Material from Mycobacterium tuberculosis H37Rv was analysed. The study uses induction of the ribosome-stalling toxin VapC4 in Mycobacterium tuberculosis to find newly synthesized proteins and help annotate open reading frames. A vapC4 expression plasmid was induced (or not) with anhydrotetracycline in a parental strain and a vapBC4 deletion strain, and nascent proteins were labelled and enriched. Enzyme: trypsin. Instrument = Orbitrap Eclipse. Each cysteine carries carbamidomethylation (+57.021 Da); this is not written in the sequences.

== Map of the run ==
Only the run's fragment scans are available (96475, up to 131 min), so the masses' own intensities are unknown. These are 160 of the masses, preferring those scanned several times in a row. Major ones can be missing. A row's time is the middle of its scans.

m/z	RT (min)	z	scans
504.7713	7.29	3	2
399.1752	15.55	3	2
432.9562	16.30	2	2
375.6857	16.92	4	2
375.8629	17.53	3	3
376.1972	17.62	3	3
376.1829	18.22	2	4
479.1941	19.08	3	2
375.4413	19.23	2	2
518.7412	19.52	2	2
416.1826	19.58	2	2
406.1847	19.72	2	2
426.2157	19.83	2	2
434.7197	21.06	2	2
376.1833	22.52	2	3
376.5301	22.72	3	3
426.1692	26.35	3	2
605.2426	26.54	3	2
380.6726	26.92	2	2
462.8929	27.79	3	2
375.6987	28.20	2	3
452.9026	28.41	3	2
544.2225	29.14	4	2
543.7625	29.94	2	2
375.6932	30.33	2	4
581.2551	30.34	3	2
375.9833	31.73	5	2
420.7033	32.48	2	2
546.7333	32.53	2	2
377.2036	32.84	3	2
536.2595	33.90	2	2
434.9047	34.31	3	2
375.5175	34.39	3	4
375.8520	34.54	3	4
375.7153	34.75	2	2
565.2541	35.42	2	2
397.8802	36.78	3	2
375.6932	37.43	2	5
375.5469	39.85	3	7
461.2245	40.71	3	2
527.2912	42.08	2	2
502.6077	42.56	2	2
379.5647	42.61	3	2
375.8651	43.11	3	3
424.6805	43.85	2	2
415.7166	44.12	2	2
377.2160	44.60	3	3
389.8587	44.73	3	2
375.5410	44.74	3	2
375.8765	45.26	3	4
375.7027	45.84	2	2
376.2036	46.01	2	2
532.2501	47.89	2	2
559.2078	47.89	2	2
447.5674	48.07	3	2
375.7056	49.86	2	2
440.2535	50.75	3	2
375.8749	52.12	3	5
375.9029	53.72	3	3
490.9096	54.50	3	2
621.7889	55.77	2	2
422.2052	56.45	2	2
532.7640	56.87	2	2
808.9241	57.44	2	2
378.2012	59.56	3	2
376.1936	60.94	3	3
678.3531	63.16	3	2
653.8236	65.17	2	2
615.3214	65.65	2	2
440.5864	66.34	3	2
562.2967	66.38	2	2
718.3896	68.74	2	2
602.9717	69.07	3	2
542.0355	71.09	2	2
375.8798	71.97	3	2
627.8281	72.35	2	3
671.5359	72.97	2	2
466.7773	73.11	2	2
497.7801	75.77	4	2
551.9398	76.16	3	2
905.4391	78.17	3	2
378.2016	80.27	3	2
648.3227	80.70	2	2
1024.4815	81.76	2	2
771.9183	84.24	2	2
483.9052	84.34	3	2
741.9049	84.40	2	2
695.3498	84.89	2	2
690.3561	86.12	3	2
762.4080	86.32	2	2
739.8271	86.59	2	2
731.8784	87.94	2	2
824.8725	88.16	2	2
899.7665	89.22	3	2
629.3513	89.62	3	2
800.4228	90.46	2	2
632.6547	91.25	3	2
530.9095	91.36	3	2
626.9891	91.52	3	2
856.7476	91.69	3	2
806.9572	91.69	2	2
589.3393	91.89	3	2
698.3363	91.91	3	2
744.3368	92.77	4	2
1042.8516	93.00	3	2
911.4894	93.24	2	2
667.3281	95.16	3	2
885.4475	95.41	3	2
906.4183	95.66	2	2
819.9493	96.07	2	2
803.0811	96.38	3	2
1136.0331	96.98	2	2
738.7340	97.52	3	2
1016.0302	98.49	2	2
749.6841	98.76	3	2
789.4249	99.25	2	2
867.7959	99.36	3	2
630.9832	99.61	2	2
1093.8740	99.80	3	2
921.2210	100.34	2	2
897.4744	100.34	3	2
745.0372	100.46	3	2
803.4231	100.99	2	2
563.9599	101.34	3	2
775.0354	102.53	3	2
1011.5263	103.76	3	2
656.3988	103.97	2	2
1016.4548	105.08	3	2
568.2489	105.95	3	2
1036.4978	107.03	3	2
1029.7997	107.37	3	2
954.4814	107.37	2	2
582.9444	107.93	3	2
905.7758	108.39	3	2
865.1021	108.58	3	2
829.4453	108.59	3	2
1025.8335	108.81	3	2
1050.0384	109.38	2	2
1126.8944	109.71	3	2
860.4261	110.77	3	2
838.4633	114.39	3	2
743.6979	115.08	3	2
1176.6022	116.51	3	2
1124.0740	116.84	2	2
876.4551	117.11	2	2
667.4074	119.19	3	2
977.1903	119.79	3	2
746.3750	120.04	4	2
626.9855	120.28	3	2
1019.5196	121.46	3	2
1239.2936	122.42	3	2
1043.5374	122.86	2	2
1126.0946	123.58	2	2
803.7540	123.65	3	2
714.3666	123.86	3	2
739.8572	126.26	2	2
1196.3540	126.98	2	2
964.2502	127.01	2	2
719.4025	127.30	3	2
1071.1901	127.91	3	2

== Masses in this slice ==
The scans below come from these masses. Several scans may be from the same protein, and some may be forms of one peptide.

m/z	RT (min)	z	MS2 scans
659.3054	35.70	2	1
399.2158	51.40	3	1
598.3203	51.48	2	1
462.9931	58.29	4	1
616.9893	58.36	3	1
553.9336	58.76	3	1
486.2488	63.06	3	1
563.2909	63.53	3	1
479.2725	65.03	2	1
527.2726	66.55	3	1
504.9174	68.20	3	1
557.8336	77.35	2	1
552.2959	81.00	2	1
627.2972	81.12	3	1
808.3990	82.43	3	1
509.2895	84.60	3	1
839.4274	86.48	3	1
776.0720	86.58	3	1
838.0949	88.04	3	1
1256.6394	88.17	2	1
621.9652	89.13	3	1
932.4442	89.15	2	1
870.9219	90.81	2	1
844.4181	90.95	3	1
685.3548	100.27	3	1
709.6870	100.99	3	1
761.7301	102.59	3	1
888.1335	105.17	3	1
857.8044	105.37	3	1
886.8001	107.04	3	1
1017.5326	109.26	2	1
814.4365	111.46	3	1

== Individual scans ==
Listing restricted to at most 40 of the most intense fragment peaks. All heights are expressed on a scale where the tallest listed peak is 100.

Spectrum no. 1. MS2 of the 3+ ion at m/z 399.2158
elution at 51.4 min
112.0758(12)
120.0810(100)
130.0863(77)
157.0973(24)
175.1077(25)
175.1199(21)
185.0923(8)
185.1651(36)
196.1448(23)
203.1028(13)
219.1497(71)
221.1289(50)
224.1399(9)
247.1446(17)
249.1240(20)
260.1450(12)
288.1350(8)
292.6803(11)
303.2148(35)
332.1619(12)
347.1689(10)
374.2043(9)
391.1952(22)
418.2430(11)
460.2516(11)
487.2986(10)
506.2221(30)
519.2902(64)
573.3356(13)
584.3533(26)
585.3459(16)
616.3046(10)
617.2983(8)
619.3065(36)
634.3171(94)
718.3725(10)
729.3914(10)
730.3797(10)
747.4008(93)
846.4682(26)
Peptide call: TTFVIDTDRK
Conf.: confident
Peaks accounted for:
m/z 120.08: F immonium
m/z 130.09: y1-NH3
m/z 175.11: a2
m/z 185.09: b2-H2O
m/z 203.10: b2
m/z 219.15: internal FV-CO
m/z 221.13: internal TF-CO
m/z 247.14: internal FV
m/z 249.12: internal TF
m/z 260.15: y4++
m/z 303.21: y2
m/z 332.16: b3-H2O
m/z 374.20: y6++
m/z 418.24: y3
m/z 519.29: y4
m/z 616.30: y5-H2O
m/z 634.32: y5
m/z 729.39: y6-H2O
m/z 730.38: y6-NH3
m/z 747.40: y6
m/z 846.47: y7

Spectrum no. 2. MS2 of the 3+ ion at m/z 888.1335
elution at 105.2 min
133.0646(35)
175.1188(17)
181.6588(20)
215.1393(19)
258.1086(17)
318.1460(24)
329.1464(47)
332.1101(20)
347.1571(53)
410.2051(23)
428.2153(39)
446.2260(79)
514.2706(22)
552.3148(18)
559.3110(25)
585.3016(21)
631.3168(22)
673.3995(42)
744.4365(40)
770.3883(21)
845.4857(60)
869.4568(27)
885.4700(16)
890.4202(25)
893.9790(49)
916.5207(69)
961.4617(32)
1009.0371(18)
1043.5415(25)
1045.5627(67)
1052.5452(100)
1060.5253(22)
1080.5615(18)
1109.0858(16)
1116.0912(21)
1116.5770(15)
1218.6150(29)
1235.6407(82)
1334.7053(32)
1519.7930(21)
Peptide call: SSTAVIPGYPVAGQVW(+3.99)EATATVNAIR
Conf.: fairly confident
Peaks accounted for:
m/z 175.12: y1
m/z 258.11: b3-H2O
m/z 318.15: internal PGY
m/z 329.15: b4-H2O
m/z 347.16: b4
m/z 428.22: b5-H2O
m/z 446.23: b5
m/z 552.31: internal PVAGQV
m/z 559.31: b6
m/z 585.30: internal PGYPVA
m/z 673.40: y6
m/z 744.44: y7
m/z 845.49: y8
m/z 885.47: y17-NH3++
m/z 893.98: y17++
m/z 916.52: y9
m/z 1043.54: y20-H2O++
m/z 1045.56: y10
m/z 1052.55: y20++
m/z 1109.09: y21++
m/z 1218.62: y11-NH3
m/z 1235.64: y11
m/z 1334.71: y12
m/z 1519.79: y14

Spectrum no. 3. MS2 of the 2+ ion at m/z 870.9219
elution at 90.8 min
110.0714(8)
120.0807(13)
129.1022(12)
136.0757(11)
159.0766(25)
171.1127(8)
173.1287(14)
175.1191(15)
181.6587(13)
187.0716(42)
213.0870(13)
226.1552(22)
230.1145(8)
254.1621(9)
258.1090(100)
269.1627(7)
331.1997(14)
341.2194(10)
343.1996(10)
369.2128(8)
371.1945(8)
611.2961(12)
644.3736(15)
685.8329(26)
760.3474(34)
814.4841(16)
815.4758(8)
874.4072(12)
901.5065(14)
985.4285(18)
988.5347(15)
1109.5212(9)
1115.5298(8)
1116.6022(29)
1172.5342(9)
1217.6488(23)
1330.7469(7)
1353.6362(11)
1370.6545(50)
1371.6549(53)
Peptide call: DAAIPTGIQNPCFSHI
Conf.: fairly confident
Peaks accounted for:
m/z 110.07: H immonium
m/z 120.08: F immonium
m/z 159.08: a2
m/z 171.11: internal GI
m/z 187.07: b2
m/z 230.11: a3
m/z 258.11: b3
m/z 269.16: y2
m/z 343.20: a4
m/z 369.21: internal IPTG
m/z 371.19: b4
m/z 685.83: y12++
m/z 760.35: y6
m/z 985.43: y8-NH3
m/z 1115.53: y9
m/z 1353.64: y12-NH3
m/z 1370.65: y12
m/z 1371.65: y12 isotope

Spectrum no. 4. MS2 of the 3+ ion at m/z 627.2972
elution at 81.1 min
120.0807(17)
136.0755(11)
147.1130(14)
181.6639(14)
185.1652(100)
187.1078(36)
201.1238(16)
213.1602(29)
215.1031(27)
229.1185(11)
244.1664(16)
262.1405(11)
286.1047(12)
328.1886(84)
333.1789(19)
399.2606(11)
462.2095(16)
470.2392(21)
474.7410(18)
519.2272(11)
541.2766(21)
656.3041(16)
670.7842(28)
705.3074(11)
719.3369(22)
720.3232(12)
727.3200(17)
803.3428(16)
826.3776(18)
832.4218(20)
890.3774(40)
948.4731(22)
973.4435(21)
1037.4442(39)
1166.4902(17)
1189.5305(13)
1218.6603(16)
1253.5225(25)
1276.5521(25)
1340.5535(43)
Peptide call: VLDVISSEFSM(+15.99)DAHADK
Conf.: confident
Peaks accounted for:
m/z 120.08: F immonium
m/z 147.11: y1
m/z 185.17: a2
m/z 187.11: internal DV-CO
m/z 201.12: internal IS
m/z 213.16: b2
m/z 215.10: internal DV
m/z 229.12: internal LD
m/z 262.14: y2
m/z 328.19: b3
m/z 333.18: y3
m/z 470.24: y4
m/z 519.23: y9++
m/z 541.28: y5
m/z 656.30: y6
m/z 670.78: y12++
m/z 727.32: y13++
m/z 803.34: y7
m/z 826.38: y8-CH4SO
m/z 890.38: y8
m/z 973.44: y9-CH4SO
m/z 1037.44: y9
m/z 1166.49: y10
m/z 1253.52: y11
m/z 1276.55: y12-CH4SO
m/z 1340.55: y12

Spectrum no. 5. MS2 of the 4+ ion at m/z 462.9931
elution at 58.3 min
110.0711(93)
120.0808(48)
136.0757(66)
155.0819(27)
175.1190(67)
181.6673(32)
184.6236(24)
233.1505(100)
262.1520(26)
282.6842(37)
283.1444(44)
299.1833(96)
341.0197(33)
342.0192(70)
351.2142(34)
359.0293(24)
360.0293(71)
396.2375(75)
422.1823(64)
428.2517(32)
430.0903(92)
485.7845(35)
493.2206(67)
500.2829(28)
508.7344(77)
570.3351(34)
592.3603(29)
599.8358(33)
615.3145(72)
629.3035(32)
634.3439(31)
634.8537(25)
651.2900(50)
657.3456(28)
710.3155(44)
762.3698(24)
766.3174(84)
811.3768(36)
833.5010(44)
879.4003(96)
Peptide call: AARPPVAGLHLDSAACSR
Conf.: confident
Peaks accounted for:
m/z 110.07: H immonium
m/z 175.12: y1
m/z 262.15: y2
m/z 299.18: b3
m/z 351.21: internal RPP
m/z 396.24: b4
m/z 422.18: y3
m/z 485.78: b10++
m/z 493.22: y4
m/z 508.73: y9++
m/z 592.36: b6
m/z 599.84: b12++
m/z 629.30: y12++
m/z 651.29: y6
m/z 766.32: y7
m/z 833.50: b9
m/z 879.40: y8

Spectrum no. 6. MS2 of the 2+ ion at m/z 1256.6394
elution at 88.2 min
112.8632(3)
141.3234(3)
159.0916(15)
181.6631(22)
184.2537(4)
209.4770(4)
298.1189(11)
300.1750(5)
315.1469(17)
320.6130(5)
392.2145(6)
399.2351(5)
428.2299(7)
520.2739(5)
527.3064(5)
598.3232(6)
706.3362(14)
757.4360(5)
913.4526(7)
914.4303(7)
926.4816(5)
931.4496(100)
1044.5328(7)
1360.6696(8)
Peptide call: VLWQAAGPDTISGATIPQGEQSTGK
Conf.: fairly confident
Peaks accounted for:
m/z 159.09: W immonium
m/z 315.15: internal WQ
m/z 392.21: y4
m/z 399.24: b3
m/z 428.23: internal LWQ
m/z 520.27: y5
m/z 706.34: y7
m/z 914.43: y9-NH3
m/z 931.45: y9
m/z 1044.53: y10
m/z 1360.67: y14

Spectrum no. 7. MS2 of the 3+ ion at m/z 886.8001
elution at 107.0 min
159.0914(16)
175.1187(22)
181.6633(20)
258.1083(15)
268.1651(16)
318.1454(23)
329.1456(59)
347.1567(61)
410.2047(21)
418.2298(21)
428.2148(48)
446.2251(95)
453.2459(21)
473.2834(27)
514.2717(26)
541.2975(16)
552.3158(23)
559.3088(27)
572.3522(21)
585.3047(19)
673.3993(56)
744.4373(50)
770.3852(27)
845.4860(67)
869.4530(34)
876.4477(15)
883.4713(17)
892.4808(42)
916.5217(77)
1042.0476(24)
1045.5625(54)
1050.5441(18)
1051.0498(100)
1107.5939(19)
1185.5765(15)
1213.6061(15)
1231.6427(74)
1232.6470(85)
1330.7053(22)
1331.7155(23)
Relative to scan 2, the neutral mass is about 4.00 Da lighter. Recurring here: scan 2's b5, b6, y1, y6, y7, y8, y9 and y10. Moved by the same mass, divided by the ion's charge: that scan's y11 to 1231.64, y12 to 1330.71, y20++ to 1050.54.
Peptide call: SSTAVIPGYPVAGQVWEATATVNAIR
Conf.: confident
Peaks accounted for:
m/z 159.09: W immonium
m/z 175.12: y1
m/z 258.11: b3-H2O
m/z 268.17: internal IPG
m/z 318.15: internal PGY
m/z 329.15: b4-H2O
m/z 347.16: b4
m/z 418.23: a5
m/z 428.21: b5-H2O
m/z 446.23: b5
m/z 453.25: internal PVAGQ
m/z 473.28: y4
m/z 541.30: b6-H2O
m/z 552.32: internal PVAGQV
m/z 559.31: b6
m/z 572.35: y5
m/z 585.30: internal PGYPVA
m/z 673.40: y6
m/z 744.44: y7
m/z 845.49: y8
m/z 876.45: b9
m/z 883.47: y17-NH3++
m/z 916.52: y9
m/z 1045.56: y10
m/z 1050.54: y20++
m/z 1231.64: y11
m/z 1232.65: y11 isotope
m/z 1330.71: y12
m/z 1331.72: y12 isotope

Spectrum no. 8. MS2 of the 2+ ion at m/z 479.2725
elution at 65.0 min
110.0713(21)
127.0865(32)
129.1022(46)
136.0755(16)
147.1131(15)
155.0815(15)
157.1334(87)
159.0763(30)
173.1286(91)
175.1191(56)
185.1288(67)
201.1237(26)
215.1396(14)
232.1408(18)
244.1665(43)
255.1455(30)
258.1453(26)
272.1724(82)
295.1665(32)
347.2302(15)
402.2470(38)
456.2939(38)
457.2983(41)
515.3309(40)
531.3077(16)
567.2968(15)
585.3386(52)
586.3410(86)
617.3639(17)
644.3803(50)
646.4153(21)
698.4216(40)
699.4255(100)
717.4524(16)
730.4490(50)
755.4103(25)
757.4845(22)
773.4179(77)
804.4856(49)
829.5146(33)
Peptide call: ALEELGIGR
Conf.: fairly confident
Peaks accounted for:
m/z 157.13: a2
m/z 175.12: y1
m/z 185.13: b2
m/z 232.14: y2
m/z 402.25: y4
m/z 515.33: y5
m/z 644.38: y6
m/z 755.41: y7-H2O
m/z 773.42: y7
Looks chimeric with: TGVIEALPR (2+), giving b2 159.08, b3 258.15, y2 272.17, y4 456.29, y5 585.34, y6 698.42

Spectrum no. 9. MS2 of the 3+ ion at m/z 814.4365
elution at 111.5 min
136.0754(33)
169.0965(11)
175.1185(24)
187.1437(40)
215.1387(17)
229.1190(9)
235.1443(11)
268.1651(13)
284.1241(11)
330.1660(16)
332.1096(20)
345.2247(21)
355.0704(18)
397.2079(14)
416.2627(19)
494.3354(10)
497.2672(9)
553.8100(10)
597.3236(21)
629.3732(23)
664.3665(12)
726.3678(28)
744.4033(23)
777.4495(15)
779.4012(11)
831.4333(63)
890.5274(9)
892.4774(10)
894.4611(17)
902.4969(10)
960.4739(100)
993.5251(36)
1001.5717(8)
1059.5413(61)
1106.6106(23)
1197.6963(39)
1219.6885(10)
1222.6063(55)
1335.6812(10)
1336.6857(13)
Peptide call: TLDPAVEPAVLLYVESDNVAAVR
Conf.: confident
Peaks accounted for:
m/z 136.08: Y immonium
m/z 169.10: internal PA
m/z 175.12: y1
m/z 187.14: a2
m/z 215.14: b2
m/z 229.12: internal LD
m/z 268.17: internal PAV
m/z 284.12: internal DPA
m/z 330.17: b3
m/z 332.11: internal ESD
m/z 345.22: y3
m/z 397.21: internal LDPA
m/z 416.26: y4
m/z 494.34: internal PAVLL
m/z 597.32: b6
m/z 629.37: y6
m/z 726.37: b7
m/z 744.40: y7
m/z 831.43: y8
m/z 894.46: b9
m/z 960.47: y9
m/z 993.53: b10
m/z 1059.54: y10
m/z 1106.61: b11
m/z 1219.69: b12
m/z 1222.61: y11
m/z 1335.68: y12
m/z 1336.69: y12 isotope

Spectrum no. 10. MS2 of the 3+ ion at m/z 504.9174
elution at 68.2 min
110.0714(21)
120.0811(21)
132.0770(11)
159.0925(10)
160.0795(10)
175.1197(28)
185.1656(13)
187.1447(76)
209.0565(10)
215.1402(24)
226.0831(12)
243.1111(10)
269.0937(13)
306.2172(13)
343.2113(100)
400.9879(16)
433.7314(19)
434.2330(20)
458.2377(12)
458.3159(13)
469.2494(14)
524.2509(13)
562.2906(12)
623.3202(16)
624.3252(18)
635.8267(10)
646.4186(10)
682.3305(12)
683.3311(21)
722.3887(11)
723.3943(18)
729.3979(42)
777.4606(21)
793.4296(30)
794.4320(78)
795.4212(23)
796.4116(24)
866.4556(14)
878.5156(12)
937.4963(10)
Peptide call: NQFWAHGTLDPAR
Conf.: confident
Peaks accounted for:
m/z 110.07: H immonium
m/z 120.08: F immonium
m/z 159.09: W immonium
m/z 175.12: y1
m/z 226.08: b2-NH3
m/z 243.11: b2
m/z 343.21: y3
m/z 433.73: y8++
m/z 434.23: y8++ isotope
m/z 458.24: y4
m/z 469.25: y9++
m/z 562.29: y10++
m/z 635.83: y11++
m/z 729.40: y7
m/z 866.46: y8
m/z 937.50: y9

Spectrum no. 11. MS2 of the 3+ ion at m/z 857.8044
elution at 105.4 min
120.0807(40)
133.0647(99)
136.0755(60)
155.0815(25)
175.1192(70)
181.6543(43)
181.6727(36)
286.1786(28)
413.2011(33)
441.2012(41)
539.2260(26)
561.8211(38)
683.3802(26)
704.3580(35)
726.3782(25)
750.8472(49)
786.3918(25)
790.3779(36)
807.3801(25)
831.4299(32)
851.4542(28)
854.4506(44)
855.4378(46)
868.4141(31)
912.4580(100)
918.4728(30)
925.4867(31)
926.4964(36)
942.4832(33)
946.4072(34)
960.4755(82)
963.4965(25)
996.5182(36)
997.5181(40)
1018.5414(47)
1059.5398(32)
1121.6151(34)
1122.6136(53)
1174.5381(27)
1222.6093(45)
Peptide call: KTLDPAVEPAVLLYVESDNVAAVR isolated at M+2
Conf.: fairly confident
Peaks accounted for:
m/z 136.08: Y immonium
m/z 175.12: y1
m/z 726.38: y7-H2O
m/z 831.43: y8
m/z 851.45: precursor-NH3+++
m/z 854.45: b8
m/z 960.48: y9
m/z 1059.54: y10
m/z 1121.62: b11
m/z 1122.61: b11 isotope
m/z 1222.61: y11

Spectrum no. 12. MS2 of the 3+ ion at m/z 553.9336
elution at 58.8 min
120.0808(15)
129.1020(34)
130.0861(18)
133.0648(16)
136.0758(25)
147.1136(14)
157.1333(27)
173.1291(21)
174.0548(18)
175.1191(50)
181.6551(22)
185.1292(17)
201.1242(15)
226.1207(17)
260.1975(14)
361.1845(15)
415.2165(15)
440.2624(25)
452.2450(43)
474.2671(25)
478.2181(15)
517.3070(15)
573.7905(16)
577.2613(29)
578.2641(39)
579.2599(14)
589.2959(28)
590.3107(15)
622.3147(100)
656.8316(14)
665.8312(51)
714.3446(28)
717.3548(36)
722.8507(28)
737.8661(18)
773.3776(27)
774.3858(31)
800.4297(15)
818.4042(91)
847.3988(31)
Peptide call: SGANSPAGDSLADRWR
Conf.: fairly confident
Peaks accounted for:
m/z 175.12: y1
m/z 226.12: internal PAG
m/z 452.25: y7++
m/z 517.31: y3
m/z 573.79: y10++
m/z 622.31: y11++
m/z 656.83: y12-H2O++
m/z 665.83: y12++
m/z 714.34: y13-NH3++
m/z 722.85: y13++

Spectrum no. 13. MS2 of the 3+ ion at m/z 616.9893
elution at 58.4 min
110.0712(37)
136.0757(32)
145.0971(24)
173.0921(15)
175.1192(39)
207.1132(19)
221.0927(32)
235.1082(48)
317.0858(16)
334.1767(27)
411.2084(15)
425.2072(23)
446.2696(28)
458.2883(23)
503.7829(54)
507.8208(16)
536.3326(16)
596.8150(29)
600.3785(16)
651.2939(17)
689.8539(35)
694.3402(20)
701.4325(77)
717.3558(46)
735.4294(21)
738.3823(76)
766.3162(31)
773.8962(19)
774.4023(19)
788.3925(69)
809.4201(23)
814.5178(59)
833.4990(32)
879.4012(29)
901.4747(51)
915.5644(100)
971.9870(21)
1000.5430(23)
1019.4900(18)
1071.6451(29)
The same neutral mass as scan 5, in a different charge state and at about the same time. The peaks in common include scan 5's b9, y1, y6, y7 and y8.
Peptide call: AARPPVAGLHLDSAACSR
Conf.: fairly confident
Peaks accounted for:
m/z 110.07: H immonium
m/z 175.12: y1
m/z 651.29: y6
m/z 766.32: y7
m/z 833.50: b9
m/z 879.40: y8
Looks chimeric with: YAVLATPSAADR (2+), giving b2 235.11, b3 334.18, y7 717.36, y8 788.39, y9 901.47, y10 1000.54

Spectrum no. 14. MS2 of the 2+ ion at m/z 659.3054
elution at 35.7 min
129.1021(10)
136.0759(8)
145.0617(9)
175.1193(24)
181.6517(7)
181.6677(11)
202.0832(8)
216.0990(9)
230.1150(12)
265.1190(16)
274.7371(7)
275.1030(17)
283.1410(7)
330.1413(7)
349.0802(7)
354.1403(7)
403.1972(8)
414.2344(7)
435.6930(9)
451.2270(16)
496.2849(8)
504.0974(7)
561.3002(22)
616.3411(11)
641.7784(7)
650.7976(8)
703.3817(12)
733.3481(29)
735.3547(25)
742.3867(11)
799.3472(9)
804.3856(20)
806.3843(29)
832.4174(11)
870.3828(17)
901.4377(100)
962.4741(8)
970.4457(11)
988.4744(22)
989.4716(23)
Peptide call: SGANSPAGDSLADR
Conf.: confident
Peaks accounted for:
m/z 145.06: b2
m/z 175.12: y1
m/z 202.08: internal NS
m/z 216.10: b3
m/z 330.14: b4
m/z 451.23: y9++
m/z 561.30: y5
m/z 650.80: precursor-NH3++
m/z 733.35: y7
m/z 804.39: y8
m/z 901.44: y9
m/z 988.47: y10
m/z 989.47: y10 isotope

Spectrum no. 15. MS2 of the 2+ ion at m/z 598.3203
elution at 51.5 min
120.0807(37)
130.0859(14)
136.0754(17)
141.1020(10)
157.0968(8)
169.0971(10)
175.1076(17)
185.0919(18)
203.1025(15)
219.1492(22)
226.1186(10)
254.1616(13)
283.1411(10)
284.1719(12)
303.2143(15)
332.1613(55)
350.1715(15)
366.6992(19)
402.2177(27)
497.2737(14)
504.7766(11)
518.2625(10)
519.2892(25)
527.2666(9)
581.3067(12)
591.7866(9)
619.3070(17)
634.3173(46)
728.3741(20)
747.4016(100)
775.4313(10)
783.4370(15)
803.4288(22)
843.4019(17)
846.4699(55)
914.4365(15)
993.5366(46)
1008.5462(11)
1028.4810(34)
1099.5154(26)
Same neutral mass as scan 1, in a different charge state and at about the same time. Shared peaks include scan 1's b2, y2, y4, y5, y6 and y7.
Peptide call: TTFVIDTDRK
Conf.: confident
Peaks accounted for:
m/z 120.08: F immonium
m/z 130.09: y1-NH3
m/z 175.11: a2
m/z 185.09: b2-H2O
m/z 203.10: b2
m/z 303.21: y2
m/z 332.16: b3-H2O
m/z 350.17: b3
m/z 497.27: y8++
m/z 519.29: y4
m/z 634.32: y5
m/z 747.40: y6
m/z 846.47: y7
m/z 993.54: y8

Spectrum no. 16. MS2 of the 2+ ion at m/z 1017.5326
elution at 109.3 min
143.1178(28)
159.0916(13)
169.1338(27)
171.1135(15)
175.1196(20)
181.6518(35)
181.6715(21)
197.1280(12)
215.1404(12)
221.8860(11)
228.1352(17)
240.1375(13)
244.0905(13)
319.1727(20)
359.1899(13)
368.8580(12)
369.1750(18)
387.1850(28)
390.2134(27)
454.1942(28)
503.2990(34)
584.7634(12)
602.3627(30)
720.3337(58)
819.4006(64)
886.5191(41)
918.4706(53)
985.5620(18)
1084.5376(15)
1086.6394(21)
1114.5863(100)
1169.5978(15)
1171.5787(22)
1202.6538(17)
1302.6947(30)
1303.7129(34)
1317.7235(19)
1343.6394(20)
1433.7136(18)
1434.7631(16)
Peptide call: LGSELTMTDTVGQVVLGWK
Conf.: fairly confident
Peaks accounted for:
m/z 143.12: a2
m/z 159.09: W immonium
m/z 171.11: b2
m/z 240.14: b3-H2O
m/z 359.19: a4
m/z 369.18: b4-H2O
m/z 387.19: b4
m/z 390.21: y3
m/z 503.30: y4
m/z 602.36: y5
m/z 886.52: y8
m/z 1086.64: y10
m/z 1302.69: y12

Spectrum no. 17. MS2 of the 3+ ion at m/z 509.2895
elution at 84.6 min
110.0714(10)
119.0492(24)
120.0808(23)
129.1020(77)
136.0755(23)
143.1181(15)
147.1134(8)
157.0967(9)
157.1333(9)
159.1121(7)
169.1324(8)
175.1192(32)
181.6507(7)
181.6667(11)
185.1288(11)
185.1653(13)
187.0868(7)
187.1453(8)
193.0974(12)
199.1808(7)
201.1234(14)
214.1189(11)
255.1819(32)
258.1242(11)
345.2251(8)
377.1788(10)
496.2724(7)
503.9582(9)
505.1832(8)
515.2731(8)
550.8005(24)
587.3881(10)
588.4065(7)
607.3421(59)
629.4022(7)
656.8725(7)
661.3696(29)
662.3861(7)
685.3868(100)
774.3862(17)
Peptide call: GVGVLAVRPELMER
Conf.: confident
Peaks accounted for:
m/z 129.10: a2
m/z 157.10: b2
m/z 157.13: internal LA-CO
m/z 175.12: y1
m/z 185.13: internal LA
m/z 214.12: b3
m/z 515.27: y8++
m/z 550.80: y9++
m/z 607.34: y10++
m/z 656.87: y11++
m/z 685.39: y12++
m/z 774.39: y6

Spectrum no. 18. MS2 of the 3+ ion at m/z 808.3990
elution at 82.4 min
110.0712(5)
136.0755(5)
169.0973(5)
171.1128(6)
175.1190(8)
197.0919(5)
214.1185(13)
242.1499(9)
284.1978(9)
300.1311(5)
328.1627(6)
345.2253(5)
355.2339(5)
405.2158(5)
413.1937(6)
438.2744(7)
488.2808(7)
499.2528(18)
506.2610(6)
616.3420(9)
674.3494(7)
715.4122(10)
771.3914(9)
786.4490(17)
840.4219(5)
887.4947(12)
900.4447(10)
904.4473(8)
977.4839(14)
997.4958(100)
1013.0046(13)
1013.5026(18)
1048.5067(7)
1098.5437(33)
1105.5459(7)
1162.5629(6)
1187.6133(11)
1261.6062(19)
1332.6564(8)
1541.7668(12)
Peptide call: VNNAAFAGHPEQGGWTAVQLAER
Conf.: confident
Peaks accounted for:
m/z 110.07: H immonium
m/z 175.12: y1
m/z 197.09: b2-NH3
m/z 214.12: b2
m/z 300.13: internal NNA
m/z 328.16: b3
m/z 413.19: internal FAGH
m/z 488.28: y4
m/z 616.34: y5
m/z 715.41: y6
m/z 771.39: y14++
m/z 786.45: y7
m/z 887.49: y8
m/z 977.48: y18++
m/z 1013.00: y19++
m/z 1013.50: y19++ isotope
m/z 1048.51: y20++
m/z 1105.55: y21++
m/z 1162.56: y22++
m/z 1187.61: y11
m/z 1541.77: y14
Looks chimeric with: LGLAYTPPEAEEGLR (2+), giving b2 171.11, b3 284.20, y3 345.23, b4 355.23, y6 674.35, y8 900.44, y9 997.50, y10 1098.54, y11 1261.61

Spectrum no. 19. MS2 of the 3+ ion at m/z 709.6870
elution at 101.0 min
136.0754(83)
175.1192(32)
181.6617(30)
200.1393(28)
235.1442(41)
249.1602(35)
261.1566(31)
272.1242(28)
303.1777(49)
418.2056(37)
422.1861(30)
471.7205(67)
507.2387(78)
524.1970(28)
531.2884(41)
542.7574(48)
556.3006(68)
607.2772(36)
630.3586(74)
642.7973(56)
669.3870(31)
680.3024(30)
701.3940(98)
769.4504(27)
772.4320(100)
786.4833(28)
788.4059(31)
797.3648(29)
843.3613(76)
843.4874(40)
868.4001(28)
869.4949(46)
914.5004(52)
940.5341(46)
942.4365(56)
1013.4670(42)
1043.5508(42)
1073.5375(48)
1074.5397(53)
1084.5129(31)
Peptide call: HEAEVGGYVAAEAAAAVLDAGR
Conf.: confident
Peaks accounted for:
m/z 136.08: Y immonium
m/z 175.12: y1
m/z 272.12: internal AAE
m/z 303.18: y3
m/z 418.21: y4
m/z 422.19: b8++
m/z 471.72: b9++
m/z 507.24: b10++
m/z 531.29: y5
m/z 542.76: b11++
m/z 607.28: b12++
m/z 630.36: y6
m/z 642.80: b13++
m/z 680.30: b7
m/z 701.39: y7
m/z 772.43: y8
m/z 843.36: b8
m/z 914.50: y10
m/z 942.44: b9
m/z 1013.47: b10
m/z 1043.55: y11
m/z 1084.51: b11
Looks chimeric with: RALNEFGVEGLATVIPFHR (3+), giving y4 556.30, y5 669.39, b7 788.41, y7 869.49, y8 940.53, b10 1073.54

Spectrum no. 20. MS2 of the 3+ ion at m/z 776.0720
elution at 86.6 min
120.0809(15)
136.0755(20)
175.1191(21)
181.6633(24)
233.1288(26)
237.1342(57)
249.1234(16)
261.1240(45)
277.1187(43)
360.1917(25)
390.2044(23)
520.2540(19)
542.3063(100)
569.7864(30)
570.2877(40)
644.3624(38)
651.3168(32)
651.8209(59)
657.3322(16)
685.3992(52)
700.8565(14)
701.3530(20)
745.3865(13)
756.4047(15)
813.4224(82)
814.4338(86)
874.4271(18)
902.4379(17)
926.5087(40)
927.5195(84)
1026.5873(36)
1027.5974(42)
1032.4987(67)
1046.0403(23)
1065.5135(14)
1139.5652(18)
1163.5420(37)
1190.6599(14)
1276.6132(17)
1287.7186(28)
Peptide call: VHPDHPGLGEVYVLGVDPAAQR
Conf.: fairly confident
Peaks accounted for:
m/z 136.08: Y immonium
m/z 175.12: y1
m/z 237.13: b2
m/z 520.25: b10++
m/z 542.31: y5
m/z 569.79: b11++
m/z 570.29: b11++ isotope
m/z 644.36: y12++
m/z 651.32: b12++
m/z 657.33: y6
m/z 700.86: b13++
m/z 701.35: b13++ isotope
m/z 756.40: y7
m/z 813.42: y8
m/z 926.51: y9
m/z 1287.72: y12
Looks chimeric with: FELMGTEDDVAAVR (2+), giving b2 277.12, b3 390.20, y7 745.39, y8 874.43, y10 1032.50, y11 1163.54

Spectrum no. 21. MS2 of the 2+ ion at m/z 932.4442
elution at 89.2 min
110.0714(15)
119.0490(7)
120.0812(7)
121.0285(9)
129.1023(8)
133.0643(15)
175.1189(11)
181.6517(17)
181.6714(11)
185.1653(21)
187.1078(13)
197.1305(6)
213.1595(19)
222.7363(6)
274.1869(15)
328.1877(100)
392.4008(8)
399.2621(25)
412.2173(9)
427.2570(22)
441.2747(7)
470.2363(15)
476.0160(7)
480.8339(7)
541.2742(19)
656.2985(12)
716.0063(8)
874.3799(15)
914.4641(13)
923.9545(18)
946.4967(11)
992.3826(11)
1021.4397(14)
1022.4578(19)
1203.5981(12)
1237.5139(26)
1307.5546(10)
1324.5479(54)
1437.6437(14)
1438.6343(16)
Against scan 4, this peptide measures about 16.00 Da lighter. The peaks in common include scan 4's b2, b3, y4, y5 and y6. Moved by the same mass: that scan's y8 to 874.38, y9 to 1021.44, y11 to 1237.51, y12 to 1324.55.
Peptide call: VLDVISSEFSMDAHADK
Conf.: confident
Peaks accounted for:
m/z 110.07: H immonium
m/z 120.08: F immonium
m/z 129.10: y1-H2O
m/z 185.17: a2
m/z 213.16: b2
m/z 328.19: b3
m/z 399.26: a4
m/z 427.26: b4
m/z 441.27: internal LDVI
m/z 470.24: y4
m/z 541.27: y5
m/z 656.30: y6
m/z 874.38: y8
m/z 1021.44: y9
m/z 1237.51: y11
m/z 1324.55: y12
m/z 1437.64: y13

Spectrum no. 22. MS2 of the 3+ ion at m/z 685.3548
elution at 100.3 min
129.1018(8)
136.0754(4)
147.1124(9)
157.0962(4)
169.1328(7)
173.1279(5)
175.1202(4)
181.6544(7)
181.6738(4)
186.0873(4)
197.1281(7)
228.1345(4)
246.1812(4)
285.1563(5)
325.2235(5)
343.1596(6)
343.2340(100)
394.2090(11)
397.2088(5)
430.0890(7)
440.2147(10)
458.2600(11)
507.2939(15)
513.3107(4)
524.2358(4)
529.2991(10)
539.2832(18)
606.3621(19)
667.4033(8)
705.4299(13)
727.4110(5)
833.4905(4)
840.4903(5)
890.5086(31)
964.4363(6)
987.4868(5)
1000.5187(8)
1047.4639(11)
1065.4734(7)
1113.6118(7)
Peptide call: LGSELTM(+15.99)TDTVGQVVLGW(+3.99)K
Conf.: fairly confident
Peaks accounted for:
m/z 129.10: y1-H2O
m/z 147.11: y1
m/z 285.16: internal VGQ
m/z 394.21: y3
m/z 507.29: y4
m/z 606.36: y5
m/z 705.43: y6
m/z 833.49: y7
m/z 890.51: y8
m/z 964.44: b9
m/z 1047.46: b10-H2O
m/z 1065.47: b10

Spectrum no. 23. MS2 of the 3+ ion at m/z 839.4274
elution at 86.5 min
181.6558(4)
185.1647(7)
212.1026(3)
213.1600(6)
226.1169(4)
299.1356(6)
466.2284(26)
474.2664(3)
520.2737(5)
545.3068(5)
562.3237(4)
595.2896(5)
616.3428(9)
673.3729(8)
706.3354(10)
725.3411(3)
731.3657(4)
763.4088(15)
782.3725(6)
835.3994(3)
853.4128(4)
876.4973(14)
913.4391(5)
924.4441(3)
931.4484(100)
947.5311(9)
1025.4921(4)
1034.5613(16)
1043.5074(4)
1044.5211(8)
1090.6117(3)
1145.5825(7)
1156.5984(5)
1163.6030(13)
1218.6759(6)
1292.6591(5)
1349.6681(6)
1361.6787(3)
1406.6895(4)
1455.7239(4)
Peptide call: VLW(+3.99)QAAGPDTISGATIPQGEQSTGK
Conf.: doubtful
Peaks accounted for:
m/z 185.16: a2
m/z 213.16: b2
m/z 226.12: internal PQ
m/z 466.23: y9++
m/z 520.27: y5
m/z 673.37: b6
m/z 706.34: y7
m/z 913.44: y9-H2O
m/z 931.45: y9
m/z 1043.51: b10
m/z 1044.52: y10
m/z 1145.58: y11
m/z 1156.60: b11
m/z 1455.72: b15-NH3

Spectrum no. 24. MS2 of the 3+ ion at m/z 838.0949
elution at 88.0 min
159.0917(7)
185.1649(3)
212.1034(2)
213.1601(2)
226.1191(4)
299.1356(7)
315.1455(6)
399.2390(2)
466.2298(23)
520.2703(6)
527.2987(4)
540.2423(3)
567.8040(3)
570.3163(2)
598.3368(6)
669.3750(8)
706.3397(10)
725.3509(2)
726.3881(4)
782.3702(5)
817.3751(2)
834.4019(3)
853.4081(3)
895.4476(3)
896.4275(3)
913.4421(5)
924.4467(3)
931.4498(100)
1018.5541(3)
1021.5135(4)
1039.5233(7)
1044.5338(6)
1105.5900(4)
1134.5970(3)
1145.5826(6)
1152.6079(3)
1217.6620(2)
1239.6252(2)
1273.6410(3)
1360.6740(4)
The same neutral mass as scan 6, at another charge and at about the same time. Recurring here: scan 6's b3, y5, y7, y9, y10 and y14.
Peptide call: VLWQAAGPDTISGATIPQGEQSTGK
Conf.: confident
Peaks accounted for:
m/z 159.09: W immonium
m/z 185.16: a2
m/z 213.16: b2
m/z 226.12: internal PQ
m/z 315.15: internal WQ
m/z 399.24: b3
m/z 466.23: y9++
m/z 520.27: y5
m/z 527.30: b4
m/z 540.24: internal PQGEQ
m/z 598.34: b5
m/z 669.38: b6
m/z 706.34: y7
m/z 726.39: b7
m/z 817.38: y8-NH3
m/z 834.40: y8
m/z 913.44: y9-H2O
m/z 931.45: y9
m/z 1021.51: b10-H2O
m/z 1039.52: b10
m/z 1044.53: y10
m/z 1134.60: b11-H2O
m/z 1145.58: y11
m/z 1152.61: b11
m/z 1273.64: y13
m/z 1360.67: y14

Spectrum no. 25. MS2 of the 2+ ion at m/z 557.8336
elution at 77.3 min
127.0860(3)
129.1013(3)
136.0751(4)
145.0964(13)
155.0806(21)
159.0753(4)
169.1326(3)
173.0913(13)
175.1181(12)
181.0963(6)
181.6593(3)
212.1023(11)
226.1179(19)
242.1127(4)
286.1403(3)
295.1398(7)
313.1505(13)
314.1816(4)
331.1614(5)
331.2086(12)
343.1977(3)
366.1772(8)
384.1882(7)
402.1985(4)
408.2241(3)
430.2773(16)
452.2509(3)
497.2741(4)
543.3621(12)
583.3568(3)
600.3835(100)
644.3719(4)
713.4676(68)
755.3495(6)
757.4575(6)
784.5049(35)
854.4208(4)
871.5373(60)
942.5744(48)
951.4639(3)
Peptide call: ATASALGLVGVR
Conf.: confident
Peaks accounted for:
m/z 145.10: a2
m/z 155.08: b2-H2O
m/z 159.08: internal AS
m/z 173.09: b2
m/z 175.12: y1
m/z 226.12: b3-H2O
m/z 313.15: b4-H2O
m/z 314.18: y3-NH3
m/z 331.16: b4
m/z 331.21: y3
m/z 343.20: internal ASAL
m/z 384.19: b5-H2O
m/z 402.20: b5
m/z 430.28: y4
m/z 497.27: b6-H2O
m/z 543.36: y5
m/z 583.36: y6-NH3
m/z 600.38: y6
m/z 713.47: y7
m/z 784.50: y8
m/z 871.54: y9
m/z 942.57: y10

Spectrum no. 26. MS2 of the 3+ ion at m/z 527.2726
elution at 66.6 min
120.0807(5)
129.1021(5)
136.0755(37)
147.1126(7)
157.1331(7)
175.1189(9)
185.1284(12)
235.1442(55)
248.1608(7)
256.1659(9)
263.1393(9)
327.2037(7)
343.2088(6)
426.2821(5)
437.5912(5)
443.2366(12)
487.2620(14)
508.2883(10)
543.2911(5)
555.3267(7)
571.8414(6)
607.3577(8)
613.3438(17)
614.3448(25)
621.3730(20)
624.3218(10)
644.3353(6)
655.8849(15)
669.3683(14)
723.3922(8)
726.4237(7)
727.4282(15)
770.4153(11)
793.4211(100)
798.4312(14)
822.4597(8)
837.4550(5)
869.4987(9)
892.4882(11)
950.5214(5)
Peptide call: GAGGAMAELVVHPQSR
Conf.: fairly confident
Peaks accounted for:
m/z 175.12: y1
m/z 487.26: y4
m/z 624.32: y5
m/z 723.39: y6
m/z 822.46: y7
Looks chimeric with: LAAAIGLPGNR (2+), giving b2 185.13, b3 256.17, b4 327.20, y4 443.24, y6 613.34, y7 726.42

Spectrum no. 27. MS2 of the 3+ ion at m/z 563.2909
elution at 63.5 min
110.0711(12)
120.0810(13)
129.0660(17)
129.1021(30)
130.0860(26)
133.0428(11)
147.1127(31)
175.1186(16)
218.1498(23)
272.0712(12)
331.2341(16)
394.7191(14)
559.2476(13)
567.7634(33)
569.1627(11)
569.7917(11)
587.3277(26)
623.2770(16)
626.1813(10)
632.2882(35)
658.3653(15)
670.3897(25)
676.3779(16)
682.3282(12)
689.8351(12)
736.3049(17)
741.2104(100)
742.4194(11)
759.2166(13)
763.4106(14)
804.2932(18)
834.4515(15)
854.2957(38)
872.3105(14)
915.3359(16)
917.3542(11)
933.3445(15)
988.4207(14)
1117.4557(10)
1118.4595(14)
Peptide call: HFTNISVETAGNQIR isolated at M+1
Conf.: tentative
Peaks accounted for:
m/z 110.07: H immonium
m/z 120.08: F immonium
m/z 175.12: y1
m/z 587.33: y5
m/z 658.37: y6
m/z 682.33: b6-H2O

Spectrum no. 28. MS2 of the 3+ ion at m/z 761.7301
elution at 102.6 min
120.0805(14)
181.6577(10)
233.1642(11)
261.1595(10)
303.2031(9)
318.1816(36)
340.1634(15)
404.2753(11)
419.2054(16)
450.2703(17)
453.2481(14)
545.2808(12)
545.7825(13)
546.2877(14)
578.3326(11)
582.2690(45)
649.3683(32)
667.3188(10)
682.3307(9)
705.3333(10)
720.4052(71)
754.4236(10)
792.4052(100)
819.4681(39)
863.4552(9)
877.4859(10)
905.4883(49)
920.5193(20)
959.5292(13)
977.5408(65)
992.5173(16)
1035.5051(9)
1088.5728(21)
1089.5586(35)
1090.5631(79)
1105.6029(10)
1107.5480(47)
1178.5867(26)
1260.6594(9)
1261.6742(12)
Peptide call: RFDYPLLSDAQGTVAAQFGVK
Conf.: confident
Peaks accounted for:
m/z 120.08: F immonium
m/z 303.20: y3
m/z 340.16: b5++
m/z 419.21: b3
m/z 450.27: y4
m/z 453.25: b7++
m/z 578.33: y5
m/z 582.27: b4
m/z 649.37: y6
m/z 682.33: b12++
m/z 720.41: y7
m/z 792.41: b6
m/z 819.47: y8
m/z 905.49: b7
m/z 920.52: y9
m/z 959.53: y10-H2O
m/z 977.54: y10
m/z 992.52: b8
m/z 1088.57: y11-NH3
m/z 1105.60: y11
m/z 1107.55: b9
m/z 1178.59: b10

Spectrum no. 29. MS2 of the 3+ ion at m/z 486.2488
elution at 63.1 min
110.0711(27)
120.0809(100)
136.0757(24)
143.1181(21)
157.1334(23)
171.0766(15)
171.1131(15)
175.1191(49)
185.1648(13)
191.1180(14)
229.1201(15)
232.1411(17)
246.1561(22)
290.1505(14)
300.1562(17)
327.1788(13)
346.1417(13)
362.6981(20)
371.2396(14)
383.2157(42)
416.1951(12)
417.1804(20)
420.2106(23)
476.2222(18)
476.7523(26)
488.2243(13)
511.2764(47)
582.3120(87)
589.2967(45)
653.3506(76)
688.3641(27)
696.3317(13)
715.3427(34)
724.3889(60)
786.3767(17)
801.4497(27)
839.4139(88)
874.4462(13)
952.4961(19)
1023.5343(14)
Peptide call: QSFAALDAAAQHAR
Conf.: confident
Peaks accounted for:
m/z 110.07: H immonium
m/z 120.08: F immonium
m/z 175.12: y1
m/z 229.12: internal LD
m/z 246.16: y2
m/z 290.15: internal FAA
m/z 300.16: internal ALD
m/z 327.18: y6++
m/z 346.14: b3-NH3
m/z 362.70: y7++
m/z 383.22: y3
m/z 416.20: b4-H2O
m/z 417.18: b4-NH3
m/z 420.21: y8++
m/z 476.75: y9++
m/z 511.28: y4
m/z 582.31: y5
m/z 653.35: y6
m/z 715.34: b7-H2O
m/z 724.39: y7
m/z 786.38: b8-H2O
m/z 839.41: y8
m/z 952.50: y9
m/z 1023.53: y10

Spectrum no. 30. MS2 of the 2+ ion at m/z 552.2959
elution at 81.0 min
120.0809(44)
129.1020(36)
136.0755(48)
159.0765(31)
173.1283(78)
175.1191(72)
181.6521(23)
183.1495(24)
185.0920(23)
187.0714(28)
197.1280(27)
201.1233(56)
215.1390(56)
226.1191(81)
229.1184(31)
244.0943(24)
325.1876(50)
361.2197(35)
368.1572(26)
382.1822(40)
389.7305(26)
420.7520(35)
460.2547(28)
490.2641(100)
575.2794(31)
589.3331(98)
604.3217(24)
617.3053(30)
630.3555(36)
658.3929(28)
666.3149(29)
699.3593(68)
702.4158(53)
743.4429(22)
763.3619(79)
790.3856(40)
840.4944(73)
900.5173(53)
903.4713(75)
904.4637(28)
Peptide call: TVLADVSGWR
Conf.: fairly confident
Peaks accounted for:
m/z 173.13: a2
m/z 175.12: y1
m/z 201.12: b2
m/z 604.32: y5
m/z 790.39: y7
m/z 903.47: y8

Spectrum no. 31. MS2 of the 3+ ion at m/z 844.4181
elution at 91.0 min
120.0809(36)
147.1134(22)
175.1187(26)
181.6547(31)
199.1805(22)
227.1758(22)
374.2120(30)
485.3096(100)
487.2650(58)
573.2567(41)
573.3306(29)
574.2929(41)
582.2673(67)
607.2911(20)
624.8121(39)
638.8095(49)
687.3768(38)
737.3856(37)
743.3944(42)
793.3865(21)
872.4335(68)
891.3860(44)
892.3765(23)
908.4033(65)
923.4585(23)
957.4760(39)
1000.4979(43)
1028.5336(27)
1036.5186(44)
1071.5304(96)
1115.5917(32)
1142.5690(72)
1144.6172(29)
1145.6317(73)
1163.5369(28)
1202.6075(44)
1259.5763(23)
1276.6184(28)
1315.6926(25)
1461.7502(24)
Peptide call: QAAHQAWDPTGLLAAQEEEPAAVK
Conf.: fairly confident
Peaks accounted for:
m/z 147.11: y1
m/z 199.18: internal LL-CO
m/z 227.18: internal LL
m/z 485.31: y5
m/z 573.26: b11-H2O++
m/z 582.27: b11++
m/z 607.29: b6
m/z 638.81: b12++
m/z 743.39: y7
m/z 793.39: b7
m/z 872.43: y8
m/z 891.39: b8-NH3
m/z 908.40: b8
m/z 1000.50: y9
m/z 1071.53: y10
m/z 1142.57: y11
m/z 1163.54: b11
m/z 1259.58: b12-NH3
m/z 1276.62: b12

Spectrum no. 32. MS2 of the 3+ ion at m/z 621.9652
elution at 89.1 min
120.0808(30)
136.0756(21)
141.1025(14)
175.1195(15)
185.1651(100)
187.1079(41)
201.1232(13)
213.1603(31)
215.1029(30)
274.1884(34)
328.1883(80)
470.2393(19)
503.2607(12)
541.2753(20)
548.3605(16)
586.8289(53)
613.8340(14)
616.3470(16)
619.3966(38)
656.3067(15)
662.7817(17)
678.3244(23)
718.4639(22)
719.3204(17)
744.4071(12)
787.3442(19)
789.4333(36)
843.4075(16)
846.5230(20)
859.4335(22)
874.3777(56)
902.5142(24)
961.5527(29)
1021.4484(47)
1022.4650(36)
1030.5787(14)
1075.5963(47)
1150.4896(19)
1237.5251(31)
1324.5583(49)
Same neutral mass as scan 21, at another charge and at about the same time. Recurring here: that scan's b3, y4, y5, y6, y8, y9, y11 and y12.
Peptide call: VLDVISSEFSMDAHADK
Conf.: confident
Peaks accounted for:
m/z 120.08: F immonium
m/z 185.17: a2
m/z 187.11: internal DV-CO
m/z 201.12: internal IS
m/z 213.16: b2
m/z 215.10: internal DV
m/z 328.19: b3
m/z 470.24: y4
m/z 541.28: y5
m/z 656.31: y6
m/z 662.78: y12++
m/z 719.32: y13++
m/z 787.34: y7
m/z 874.38: y8
m/z 1021.45: y9
m/z 1150.49: y10
m/z 1237.53: y11
m/z 1324.56: y12
Looks chimeric with: HSGVDLSFYDQINDVR (3+), giving y1 175.12, y2 274.19, y4 503.26, y5 616.35, y6 744.41, b8 843.41, y7 859.43

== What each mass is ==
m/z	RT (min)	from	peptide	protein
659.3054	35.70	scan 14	SGANSPAGDSLADR	egtE
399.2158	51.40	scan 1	TTFVIDTDRK	bcpB
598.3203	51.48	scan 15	TTFVIDTDRK	bcpB
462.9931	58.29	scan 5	AARPPVAGLHLDSAACSR	egtE
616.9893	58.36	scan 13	AARPPVAGLHLDSAACSR	egtE
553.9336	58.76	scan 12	SGANSPAGDSLADRWR	egtE
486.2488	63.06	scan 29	QSFAALDAAAQHAR	egtE
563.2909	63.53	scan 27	HFTNISVETAGNQIR isolated at M+1 (uncertain)	Rv0479c, if the peptide is right
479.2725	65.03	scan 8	ALEELGIGR	topA
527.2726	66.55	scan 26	GAGGAMAELVVHPQSR	mshD
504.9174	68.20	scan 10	NQFWAHGTLDPAR	mshD
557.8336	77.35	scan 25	ATASALGLVGVR	mshD
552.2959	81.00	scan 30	TVLADVSGWR	egtE
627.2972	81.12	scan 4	VLDVISSEFSM(+15.99)DAHADK	bcpB
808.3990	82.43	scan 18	VNNAAFAGHPEQGGWTAVQLAER	mshD
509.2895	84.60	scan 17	GVGVLAVRPELMER	egtE
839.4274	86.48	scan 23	VLW(+3.99)QAAGPDTISGATIPQGEQSTGK (only a guess)	mpt63, if the peptide is right
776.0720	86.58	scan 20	VHPDHPGLGEVYVLGVDPAAQR	mshD
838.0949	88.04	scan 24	VLWQAAGPDTISGATIPQGEQSTGK	mpt63
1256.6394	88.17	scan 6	VLWQAAGPDTISGATIPQGEQSTGK	mpt63
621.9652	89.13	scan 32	VLDVISSEFSMDAHADK	bcpB
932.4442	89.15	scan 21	VLDVISSEFSMDAHADK	bcpB
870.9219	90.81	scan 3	DAAIPTGIQNPCFSHI	Rv0479c
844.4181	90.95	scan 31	QAAHQAWDPTGLLAAQEEEPAAVK	Rv0479c
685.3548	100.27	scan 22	LGSELTM(+15.99)TDTVGQVVLGW(+3.99)K	mpt63
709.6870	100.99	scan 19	HEAEVGGYVAAEAAAAVLDAGR	egtE
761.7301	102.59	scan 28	RFDYPLLSDAQGTVAAQFGVK	bcpB
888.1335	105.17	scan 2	SSTAVIPGYPVAGQVW(+3.99)EATATVNAIR	mpt63
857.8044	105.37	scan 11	KTLDPAVEPAVLLYVESDNVAAVR isolated at M+2	mshD
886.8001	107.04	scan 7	SSTAVIPGYPVAGQVWEATATVNAIR	mpt63
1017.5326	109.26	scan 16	LGSELTMTDTVGQVVLGWK	mpt63
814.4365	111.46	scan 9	TLDPAVEPAVLLYVESDNVAAVR	mshD

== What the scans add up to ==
- Scans 1, 4, 15, 21, 28 and 32: 3 peptides of Putative peroxiredoxin Rv1608c (bcpB, P9WID9). These scans cover residues 84-104 and 117-143 of its 154 residues.
- Scans 2, 6, 7, 16, 22 and 24: 3 peptides of Immunogenic protein MPT63 (mpt63, P9WIP1). These scans cover residues 37-55, 61-86 and 108-132 of its 159 residues. Scan 23 may belong here too.
- Scans 3 and 31: 2 peptides of Uncharacterized protein Rv0479c (Rv0479c, P9WKV7). These scans cover residues 78-101 and 333-348 of its 348 residues. Scan 27 may belong here too.
- Scans 5, 12, 13, 14, 17, 19, 29 and 30: 7 peptides of Probable hercynylcysteine sulfoxide lyase (egtE, O69668). These scans cover residues 4-73, 222-235 and 296-305 of its 390 residues.
- Scans 9, 10, 11, 18, 20, 25 and 26: 7 peptides of Mycothiol acetyltransferase (mshD, P9WJM7). These scans cover residues 72-87, 107-131, 169-191, 225-246 and 269-292 of its 315 residues.